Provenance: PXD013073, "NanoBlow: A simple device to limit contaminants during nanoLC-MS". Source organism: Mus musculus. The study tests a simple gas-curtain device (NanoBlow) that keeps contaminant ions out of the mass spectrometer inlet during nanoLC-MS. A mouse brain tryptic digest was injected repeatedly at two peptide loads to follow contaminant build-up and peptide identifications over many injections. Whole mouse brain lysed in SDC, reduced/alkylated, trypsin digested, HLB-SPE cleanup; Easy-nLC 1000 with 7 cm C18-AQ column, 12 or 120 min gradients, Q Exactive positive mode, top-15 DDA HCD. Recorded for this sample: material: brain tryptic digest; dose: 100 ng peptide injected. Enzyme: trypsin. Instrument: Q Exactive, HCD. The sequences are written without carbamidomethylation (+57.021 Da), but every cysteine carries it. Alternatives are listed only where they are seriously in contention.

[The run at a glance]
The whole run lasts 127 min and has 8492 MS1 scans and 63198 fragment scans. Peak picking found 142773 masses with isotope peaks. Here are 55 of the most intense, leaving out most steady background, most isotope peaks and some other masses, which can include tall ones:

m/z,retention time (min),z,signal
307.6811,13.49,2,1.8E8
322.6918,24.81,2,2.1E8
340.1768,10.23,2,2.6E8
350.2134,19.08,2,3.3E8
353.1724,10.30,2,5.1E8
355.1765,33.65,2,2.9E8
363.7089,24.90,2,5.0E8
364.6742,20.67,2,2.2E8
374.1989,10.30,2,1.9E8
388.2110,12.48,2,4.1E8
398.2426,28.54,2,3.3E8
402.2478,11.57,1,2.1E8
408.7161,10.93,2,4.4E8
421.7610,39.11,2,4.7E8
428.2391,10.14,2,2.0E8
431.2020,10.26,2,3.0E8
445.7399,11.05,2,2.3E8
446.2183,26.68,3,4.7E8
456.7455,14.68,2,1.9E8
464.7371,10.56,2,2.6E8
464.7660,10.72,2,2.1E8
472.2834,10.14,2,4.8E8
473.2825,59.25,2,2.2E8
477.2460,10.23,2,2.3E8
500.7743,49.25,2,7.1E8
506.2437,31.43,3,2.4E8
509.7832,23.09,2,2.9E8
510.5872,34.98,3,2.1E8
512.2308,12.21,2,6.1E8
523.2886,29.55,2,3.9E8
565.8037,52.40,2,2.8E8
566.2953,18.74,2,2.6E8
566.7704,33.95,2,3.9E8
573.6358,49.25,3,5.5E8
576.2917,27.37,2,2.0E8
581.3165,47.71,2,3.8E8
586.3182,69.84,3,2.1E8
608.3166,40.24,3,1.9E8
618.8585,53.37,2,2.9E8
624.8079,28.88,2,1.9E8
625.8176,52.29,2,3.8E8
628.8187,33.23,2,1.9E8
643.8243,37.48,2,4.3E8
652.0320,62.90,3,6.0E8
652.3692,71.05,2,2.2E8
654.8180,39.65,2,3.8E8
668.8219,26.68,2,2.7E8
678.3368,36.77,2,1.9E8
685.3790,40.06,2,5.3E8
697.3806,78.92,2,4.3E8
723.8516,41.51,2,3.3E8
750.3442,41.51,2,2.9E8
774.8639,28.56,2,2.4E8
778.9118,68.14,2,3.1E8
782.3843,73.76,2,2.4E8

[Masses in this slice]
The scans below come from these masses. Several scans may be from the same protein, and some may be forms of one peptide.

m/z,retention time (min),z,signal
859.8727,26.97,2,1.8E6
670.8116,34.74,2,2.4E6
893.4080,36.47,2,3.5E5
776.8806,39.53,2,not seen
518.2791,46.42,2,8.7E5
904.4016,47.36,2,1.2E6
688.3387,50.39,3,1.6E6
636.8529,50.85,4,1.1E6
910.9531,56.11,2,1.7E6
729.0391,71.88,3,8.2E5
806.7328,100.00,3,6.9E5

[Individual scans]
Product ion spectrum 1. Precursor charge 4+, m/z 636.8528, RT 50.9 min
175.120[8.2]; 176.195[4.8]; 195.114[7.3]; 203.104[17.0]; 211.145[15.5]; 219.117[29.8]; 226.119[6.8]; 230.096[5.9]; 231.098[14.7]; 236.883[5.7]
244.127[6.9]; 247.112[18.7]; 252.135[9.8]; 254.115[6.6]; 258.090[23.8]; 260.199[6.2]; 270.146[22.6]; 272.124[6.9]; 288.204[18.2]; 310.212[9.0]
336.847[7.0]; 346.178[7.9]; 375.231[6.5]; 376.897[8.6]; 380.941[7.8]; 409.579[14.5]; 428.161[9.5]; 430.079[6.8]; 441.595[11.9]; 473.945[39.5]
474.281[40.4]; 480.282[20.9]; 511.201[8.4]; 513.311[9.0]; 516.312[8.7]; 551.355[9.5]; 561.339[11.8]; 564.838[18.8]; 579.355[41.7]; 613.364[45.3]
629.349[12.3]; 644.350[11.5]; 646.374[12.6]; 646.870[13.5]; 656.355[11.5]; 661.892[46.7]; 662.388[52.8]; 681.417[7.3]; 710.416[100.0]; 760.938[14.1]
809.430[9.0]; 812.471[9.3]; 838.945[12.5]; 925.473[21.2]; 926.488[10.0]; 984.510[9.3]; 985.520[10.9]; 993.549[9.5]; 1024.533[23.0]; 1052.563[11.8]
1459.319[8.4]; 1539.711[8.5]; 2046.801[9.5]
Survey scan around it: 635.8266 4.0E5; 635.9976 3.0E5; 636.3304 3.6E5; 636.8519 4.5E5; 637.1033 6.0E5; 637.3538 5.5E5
Best match: PATPLVPCSTTPPPPPPRPPSRPK
Match probability: 90%
Lower-ranked matches: -
From: SH3-containing GRB2-like protein 3-interacting protein 1 (Sgip1, Q8VD37)
Ions assigned:
int PP 195.114
int TT 203.104
int PL 211.145
int PC-CO 230.096
b3-H2O 252.135
int PC 258.090
b3 270.146
int PLV 310.212
y10+++ 376.897
y12+++ 441.595
y13+++ 473.945
y13+++ iso1 474.281
b5 480.282
y9++ 516.312
a6 551.355
b6-H2O 561.339
y10++ 564.838
b6 579.355
y11++ 613.364
y12++ 661.892
y12++ iso1 662.388
y6 681.417
y13++ 710.416
y14++ 760.938
y17-NH3++ 926.488
b10 1024.533

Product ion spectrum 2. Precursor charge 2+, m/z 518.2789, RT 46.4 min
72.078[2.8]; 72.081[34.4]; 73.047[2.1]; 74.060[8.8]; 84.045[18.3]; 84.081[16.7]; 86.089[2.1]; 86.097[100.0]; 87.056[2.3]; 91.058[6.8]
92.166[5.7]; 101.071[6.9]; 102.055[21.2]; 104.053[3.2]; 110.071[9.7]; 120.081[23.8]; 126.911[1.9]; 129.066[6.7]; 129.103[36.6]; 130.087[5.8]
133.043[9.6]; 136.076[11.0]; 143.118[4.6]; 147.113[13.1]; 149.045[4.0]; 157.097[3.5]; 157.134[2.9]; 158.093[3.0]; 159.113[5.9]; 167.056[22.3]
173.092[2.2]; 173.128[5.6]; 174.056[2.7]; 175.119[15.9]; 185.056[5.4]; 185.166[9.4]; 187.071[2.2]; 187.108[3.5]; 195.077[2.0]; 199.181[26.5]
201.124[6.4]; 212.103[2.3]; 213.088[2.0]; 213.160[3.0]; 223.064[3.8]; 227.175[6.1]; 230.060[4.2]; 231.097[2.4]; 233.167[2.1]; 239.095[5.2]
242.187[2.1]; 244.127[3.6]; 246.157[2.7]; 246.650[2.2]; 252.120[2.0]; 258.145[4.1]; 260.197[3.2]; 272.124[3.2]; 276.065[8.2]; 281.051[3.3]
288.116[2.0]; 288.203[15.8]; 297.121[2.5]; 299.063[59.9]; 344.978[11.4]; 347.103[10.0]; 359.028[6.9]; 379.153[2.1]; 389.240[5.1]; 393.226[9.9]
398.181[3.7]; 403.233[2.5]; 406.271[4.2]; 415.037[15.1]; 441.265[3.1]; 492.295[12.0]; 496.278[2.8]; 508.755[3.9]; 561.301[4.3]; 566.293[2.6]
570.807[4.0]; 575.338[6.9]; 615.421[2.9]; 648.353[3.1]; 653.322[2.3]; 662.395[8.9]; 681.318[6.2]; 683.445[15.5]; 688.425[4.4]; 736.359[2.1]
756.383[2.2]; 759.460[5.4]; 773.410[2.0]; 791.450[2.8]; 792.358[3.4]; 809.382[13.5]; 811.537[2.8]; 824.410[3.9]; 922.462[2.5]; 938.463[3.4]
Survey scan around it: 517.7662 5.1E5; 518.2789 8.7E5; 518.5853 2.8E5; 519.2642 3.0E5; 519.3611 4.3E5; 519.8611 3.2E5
Best match: LLQDYDLR
Match probability: 99%
Lower-ranked matches: -
From: Calmodulin-regulated spectrin-associated protein 2 (Camsap2, Q8C1B1)
Ions assigned:
immonium Q-NH3 84.045
immonium L/I 86.097
immonium Q 101.071
immonium Y 136.076
y1-NH3 158.093
y1 175.119
a2 199.181
b2 227.175
y2 288.203
y3 403.233
y4 566.293
y5 681.318
y6-NH3 792.358
y6 809.382
y7 922.462
Probable co-eluting peptide: CDAISVLEK, charge 2, m/z 517.77; its peaks: y1 147.113, b2 276.065, b3 347.103, y3 389.240, y5 575.338, y6 688.425, y7 759.460

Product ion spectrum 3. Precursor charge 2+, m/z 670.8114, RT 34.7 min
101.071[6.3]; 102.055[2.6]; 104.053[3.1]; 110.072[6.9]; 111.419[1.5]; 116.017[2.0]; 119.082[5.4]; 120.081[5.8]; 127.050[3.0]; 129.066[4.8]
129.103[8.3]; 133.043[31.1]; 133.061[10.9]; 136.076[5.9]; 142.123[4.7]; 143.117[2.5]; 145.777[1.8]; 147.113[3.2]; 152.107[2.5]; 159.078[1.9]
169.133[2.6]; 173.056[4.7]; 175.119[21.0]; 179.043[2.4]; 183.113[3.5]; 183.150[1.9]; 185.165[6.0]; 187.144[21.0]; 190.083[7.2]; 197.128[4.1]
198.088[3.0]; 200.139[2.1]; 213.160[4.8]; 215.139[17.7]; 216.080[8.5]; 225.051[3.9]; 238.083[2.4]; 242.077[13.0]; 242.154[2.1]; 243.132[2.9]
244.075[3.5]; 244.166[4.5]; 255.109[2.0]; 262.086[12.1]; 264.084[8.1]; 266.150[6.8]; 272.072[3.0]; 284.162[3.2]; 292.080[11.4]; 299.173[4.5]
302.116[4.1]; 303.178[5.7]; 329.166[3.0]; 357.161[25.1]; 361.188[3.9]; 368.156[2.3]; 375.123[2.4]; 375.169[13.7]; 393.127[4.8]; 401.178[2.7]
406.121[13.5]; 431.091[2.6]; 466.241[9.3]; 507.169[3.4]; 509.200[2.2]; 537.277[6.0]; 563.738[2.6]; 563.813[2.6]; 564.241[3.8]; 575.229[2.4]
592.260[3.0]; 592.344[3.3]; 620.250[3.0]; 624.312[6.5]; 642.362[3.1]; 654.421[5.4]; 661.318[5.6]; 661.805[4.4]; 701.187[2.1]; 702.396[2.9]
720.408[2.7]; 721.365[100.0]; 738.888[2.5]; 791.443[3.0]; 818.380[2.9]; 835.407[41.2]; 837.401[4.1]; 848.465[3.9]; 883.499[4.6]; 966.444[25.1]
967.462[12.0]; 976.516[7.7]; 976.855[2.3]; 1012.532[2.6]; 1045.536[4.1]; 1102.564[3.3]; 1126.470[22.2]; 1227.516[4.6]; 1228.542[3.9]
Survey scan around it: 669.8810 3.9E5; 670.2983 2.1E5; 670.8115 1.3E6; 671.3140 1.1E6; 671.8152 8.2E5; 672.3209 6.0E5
Best match: ITCMNPSAYQR
Match probability: 99%
Lower-ranked matches: -
From: Versican core protein (Vcan, Q62059)
Ions assigned:
immonium Q 101.071
immonium M 104.053
immonium C(cam) 133.043
immonium Y 136.076
int SA 159.078
y1 175.119
a2 187.144
b2-H2O 197.128
b2 215.139
int TC-H2O 244.075
int TC 262.086
int CM-CO 264.084
int CM 292.080
y2 303.178
b3-H2O 357.161
y6++ 361.188
b3 375.169
int TCM 393.127
int CMN 406.121
y3 466.241
int TCMN 507.169
y4 537.277
y9++ 563.738
a5 592.260
b5 620.250
y5 624.312
p-H2O++ 661.805
y6 721.365
y7-NH3 818.380
y7 835.407
y8 966.444
y9 1126.470
y10 1227.516

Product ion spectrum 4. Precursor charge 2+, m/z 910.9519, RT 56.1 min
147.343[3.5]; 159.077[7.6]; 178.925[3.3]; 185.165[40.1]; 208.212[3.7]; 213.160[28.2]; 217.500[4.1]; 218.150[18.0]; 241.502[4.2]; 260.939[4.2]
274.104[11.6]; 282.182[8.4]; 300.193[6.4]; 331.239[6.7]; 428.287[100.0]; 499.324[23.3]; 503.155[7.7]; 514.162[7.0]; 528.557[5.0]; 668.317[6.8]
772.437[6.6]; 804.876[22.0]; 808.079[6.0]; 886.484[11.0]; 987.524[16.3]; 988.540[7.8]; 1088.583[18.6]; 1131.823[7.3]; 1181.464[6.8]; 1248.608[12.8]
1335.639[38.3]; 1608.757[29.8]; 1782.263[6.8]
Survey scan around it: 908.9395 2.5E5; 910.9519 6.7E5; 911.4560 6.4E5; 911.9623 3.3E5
Best match: ASDCGPAPYRPRCIAK via the M+2 peak
Match probability: 60%
Lower-ranked matches: -
From: SH2 domain-containing protein 5 (Sh2d5, Q8JZW5), if the peptide is right
Ions assigned:
b2 159.077
y2 218.150
b3 274.104
y3 331.239

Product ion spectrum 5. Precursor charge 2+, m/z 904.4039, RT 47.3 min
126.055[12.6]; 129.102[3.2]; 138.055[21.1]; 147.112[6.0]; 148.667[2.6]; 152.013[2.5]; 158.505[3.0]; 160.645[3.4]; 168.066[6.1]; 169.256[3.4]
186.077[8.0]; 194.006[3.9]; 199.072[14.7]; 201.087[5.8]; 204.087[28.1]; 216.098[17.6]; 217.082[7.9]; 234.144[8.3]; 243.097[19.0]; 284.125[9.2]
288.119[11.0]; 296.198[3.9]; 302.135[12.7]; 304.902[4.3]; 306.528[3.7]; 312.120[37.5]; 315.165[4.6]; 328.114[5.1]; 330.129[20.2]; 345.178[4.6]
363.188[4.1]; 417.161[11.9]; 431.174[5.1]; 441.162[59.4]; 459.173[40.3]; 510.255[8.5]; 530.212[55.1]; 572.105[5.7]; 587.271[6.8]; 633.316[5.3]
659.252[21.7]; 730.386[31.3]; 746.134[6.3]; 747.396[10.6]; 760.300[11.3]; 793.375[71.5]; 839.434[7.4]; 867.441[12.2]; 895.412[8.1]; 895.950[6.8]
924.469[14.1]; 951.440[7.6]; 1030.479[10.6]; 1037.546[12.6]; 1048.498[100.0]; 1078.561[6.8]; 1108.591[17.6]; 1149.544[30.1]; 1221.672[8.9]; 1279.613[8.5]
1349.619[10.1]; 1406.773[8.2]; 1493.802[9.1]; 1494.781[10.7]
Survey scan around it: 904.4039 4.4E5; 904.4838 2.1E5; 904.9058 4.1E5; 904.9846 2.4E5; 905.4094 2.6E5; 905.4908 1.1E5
Best match: (+42.01)-AESEAETPGTPGEFESK
Match probability: 99%
Lower-ranked matches: -
From: Sulfotransferase 4A1 (Sult4a1, P63046)
Ions assigned:
y1-H2O 129.102
y1 147.112
int ES-H2O 199.072
int EA 201.087
int ES 217.082
y2 234.144
b2 243.097
int PGE 284.125
int SEA 288.119
a3 302.135
b3-H2O 312.120
b3 330.129
y3-H2O 345.178
y3 363.188
int ESEA 417.161
a4 431.174
b4-H2O 441.162
b4 459.173
y4 510.255
b5 530.212
b6 659.252
b7 760.300
y7 793.375
y9 951.440
y10-H2O 1030.479
y10 1048.498
y11 1149.544
y13 1349.619

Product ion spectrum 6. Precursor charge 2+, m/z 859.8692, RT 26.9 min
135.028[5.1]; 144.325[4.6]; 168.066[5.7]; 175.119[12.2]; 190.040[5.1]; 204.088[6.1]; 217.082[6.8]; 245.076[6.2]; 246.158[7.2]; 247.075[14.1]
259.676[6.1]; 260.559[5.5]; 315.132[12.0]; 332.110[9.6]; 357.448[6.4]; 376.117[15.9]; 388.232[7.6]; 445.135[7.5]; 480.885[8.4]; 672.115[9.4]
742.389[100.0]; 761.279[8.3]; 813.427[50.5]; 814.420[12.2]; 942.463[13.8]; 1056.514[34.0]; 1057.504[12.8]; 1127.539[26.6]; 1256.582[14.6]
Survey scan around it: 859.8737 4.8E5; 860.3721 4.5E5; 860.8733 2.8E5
Best match: MDESEANEAPAGEAAAR
Match probability: 99%
Lower-ranked matches: -
From: Oxidation resistance protein 1 (Oxr1, Q4KMM3)
Ions assigned:
y1 175.119
int ES 217.082
int DE 245.076
y2 246.158
b2 247.075
int EAN 315.132
int DES 332.110
b3 376.117
y4 388.232
b4-H2O 445.135
y8 742.389
y9 813.427
y10 942.463
y11 1056.514
y12 1127.539
y13 1256.582

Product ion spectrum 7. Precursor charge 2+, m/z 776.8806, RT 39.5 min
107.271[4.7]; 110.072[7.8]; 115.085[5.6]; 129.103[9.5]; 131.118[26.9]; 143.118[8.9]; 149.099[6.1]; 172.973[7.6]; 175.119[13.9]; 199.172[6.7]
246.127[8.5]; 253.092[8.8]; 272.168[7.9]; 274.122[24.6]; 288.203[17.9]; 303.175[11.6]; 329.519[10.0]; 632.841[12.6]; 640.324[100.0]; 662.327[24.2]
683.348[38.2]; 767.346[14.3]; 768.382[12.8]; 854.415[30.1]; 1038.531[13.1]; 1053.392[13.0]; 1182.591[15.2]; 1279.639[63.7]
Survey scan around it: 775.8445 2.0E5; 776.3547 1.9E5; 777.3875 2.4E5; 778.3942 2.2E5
Best match: LCPGSALGNPGPEQR
Match probability: 99%
Lower-ranked matches: -
From: Anion exchange protein 3 (Slc4a3, P16283)
Ions assigned:
y1 175.119
a2 246.127
b2 274.122
y2 303.175
y13++ 640.324
y6 683.348
y8 854.415
y10 1038.531
y12 1182.591
y13 1279.639

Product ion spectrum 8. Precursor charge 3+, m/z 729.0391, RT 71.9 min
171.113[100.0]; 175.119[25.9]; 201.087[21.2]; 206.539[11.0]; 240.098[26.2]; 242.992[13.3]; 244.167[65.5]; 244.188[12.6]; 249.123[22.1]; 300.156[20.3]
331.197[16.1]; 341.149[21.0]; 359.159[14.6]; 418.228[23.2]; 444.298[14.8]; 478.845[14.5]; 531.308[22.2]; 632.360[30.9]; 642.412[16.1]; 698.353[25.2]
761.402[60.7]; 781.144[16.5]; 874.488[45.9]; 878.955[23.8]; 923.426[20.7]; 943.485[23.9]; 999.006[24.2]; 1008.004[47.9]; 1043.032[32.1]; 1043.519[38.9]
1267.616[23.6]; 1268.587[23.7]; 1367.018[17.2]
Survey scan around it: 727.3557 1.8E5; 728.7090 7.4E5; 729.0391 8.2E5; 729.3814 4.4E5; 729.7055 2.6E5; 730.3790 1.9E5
Best match: VAEQ(+0.98)TFIKDDYLETLSSPK
Match probability: 98%
Lower-ranked matches: -
From: SH3-containing GRB2-like protein 3-interacting protein 1 (Sgip1, Q8VD37)
Ions assigned:
b2 171.113
int AE 201.087
y2 244.167
int TF 249.123
b3 300.156
y3 331.197
int KDD 359.159
y4 418.228
y5 531.308
y6 632.360
y12++ 698.353
y7 761.402
y8 874.488
y15++ 878.955
y16++ 943.485
y17-H2O++ 999.006
y17++ 1008.004
y18++ 1043.519
y11 1267.616

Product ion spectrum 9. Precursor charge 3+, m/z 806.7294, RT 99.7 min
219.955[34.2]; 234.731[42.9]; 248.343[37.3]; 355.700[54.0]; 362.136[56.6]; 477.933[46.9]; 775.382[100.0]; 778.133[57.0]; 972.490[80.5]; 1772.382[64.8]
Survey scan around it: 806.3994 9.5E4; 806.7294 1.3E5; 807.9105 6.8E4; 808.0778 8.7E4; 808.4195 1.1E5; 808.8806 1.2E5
Best match: EN(+0.98)KTGRLSDM(+15.99)IVSGHPIDSESK via the M+1 peak
Match probability: 45%
Lower-ranked matches: ENKTGRLSDM(+15.99)IVSGHPIDSESK via the M+2 peak 15%
From: Versican core protein (Vcan, Q62059), if the peptide is right
Ions assigned, assuming the first:
y7 775.382
y18++ 972.490

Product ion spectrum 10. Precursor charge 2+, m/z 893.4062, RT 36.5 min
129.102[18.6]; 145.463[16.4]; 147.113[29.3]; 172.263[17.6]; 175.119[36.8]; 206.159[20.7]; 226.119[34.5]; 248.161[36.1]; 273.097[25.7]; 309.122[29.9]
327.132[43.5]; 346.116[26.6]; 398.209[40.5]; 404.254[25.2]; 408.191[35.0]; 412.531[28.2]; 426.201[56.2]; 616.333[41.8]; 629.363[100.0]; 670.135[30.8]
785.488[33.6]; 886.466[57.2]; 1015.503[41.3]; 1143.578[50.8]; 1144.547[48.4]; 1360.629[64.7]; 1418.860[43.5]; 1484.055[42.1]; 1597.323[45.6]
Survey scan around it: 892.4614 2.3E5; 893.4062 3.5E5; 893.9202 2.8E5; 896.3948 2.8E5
Best match: (-17.03)-QNTVGCGAEGAEPQGVTK
Match probability: 99%
Lower-ranked matches: -
From: Fructosamine-3-kinase (Fn3k, Q9ER35)
Ions assigned:
y1-H2O 129.102
y1 147.113
int PQ 226.119
y2 248.161
b3-H2O 309.122
b3 327.132
a4 398.209
y4 404.254
b4-H2O 408.191
b4 426.201
y6 629.363
y9 886.466
y10 1015.503
y12 1143.578
y14 1360.629

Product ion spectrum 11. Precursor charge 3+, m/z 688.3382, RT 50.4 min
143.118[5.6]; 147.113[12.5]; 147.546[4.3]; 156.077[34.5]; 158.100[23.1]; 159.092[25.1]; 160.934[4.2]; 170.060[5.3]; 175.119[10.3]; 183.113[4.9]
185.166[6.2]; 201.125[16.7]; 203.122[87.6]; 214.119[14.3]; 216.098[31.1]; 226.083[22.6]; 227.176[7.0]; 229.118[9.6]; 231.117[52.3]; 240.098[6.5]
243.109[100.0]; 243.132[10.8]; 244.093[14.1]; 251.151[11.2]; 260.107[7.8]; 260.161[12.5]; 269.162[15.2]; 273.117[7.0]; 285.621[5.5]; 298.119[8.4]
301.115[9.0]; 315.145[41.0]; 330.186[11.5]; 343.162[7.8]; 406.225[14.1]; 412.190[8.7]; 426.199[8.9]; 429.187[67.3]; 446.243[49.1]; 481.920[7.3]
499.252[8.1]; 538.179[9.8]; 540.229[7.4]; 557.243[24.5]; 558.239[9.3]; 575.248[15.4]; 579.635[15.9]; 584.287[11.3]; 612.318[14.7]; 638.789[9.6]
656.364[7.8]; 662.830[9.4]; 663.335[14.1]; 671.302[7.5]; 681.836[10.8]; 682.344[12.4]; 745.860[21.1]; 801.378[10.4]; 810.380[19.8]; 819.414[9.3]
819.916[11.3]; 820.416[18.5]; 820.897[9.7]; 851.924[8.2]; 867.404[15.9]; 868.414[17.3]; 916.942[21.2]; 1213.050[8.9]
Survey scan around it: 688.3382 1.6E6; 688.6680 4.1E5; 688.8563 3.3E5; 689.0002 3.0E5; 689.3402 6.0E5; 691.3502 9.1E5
Best match: MVVNEGADGGQSVYHIHLH
Match probability: 99%
Lower-ranked matches: -
From: Adenosine 5'-monophosphoramidase HINT1 (Hint1, P70349)
Ions assigned:
y1 156.077
a2 203.122
b2 231.117
int GGQ 243.109
int GAD 244.093
y2-H2O 251.151
y2 269.162
int NEG 301.115
b3 330.186
int VNE 343.162
y3 406.225
y5 656.364
y12++ 681.836
y12++ iso1 682.344
y14++ 745.860
y15-H2O++ 801.378
y15++ 810.380
y6 819.414
y16++ 867.404
y17++ 916.942

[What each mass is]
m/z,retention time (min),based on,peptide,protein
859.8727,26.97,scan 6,MDESEANEAPAGEAAAR,Oxr1
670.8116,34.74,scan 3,ITCMNPSAYQR,Vcan
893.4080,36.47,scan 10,(-17.03)-QNTVGCGAEGAEPQGVTK,Fn3k
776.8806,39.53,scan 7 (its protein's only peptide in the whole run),LCPGSALGNPGPEQR,Slc4a3 (rests on one peptide)
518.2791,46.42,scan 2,LLQDYDLR,Camsap2
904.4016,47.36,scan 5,(+42.01)-AESEAETPGTPGEFESK,Sult4a1
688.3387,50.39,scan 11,MVVNEGADGGQSVYHIHLH,Hint1
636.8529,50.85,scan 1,PATPLVPCSTTPPPPPPRPPSRPK,Sgip1
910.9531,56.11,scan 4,ASDCGPAPYRPRCIAK via the M+2 peak (uncertain),"Sh2d5, if the peptide is right"
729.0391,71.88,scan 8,VAEQ(+0.98)TFIKDDYLETLSSPK,Sgip1
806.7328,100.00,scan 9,EN(+0.98)KTGRLSDM(+15.99)IVSGHPIDSESK via the M+1 peak (only a guess),"Vcan, if the peptide is right"

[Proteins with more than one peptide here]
- Scans 1 and 8: 2 peptides of SH3-containing GRB2-like protein 3-interacting protein 1 (Sgip1, Q8VD37). These scans cover residues 382-400 and 445-468 of its 806 residues.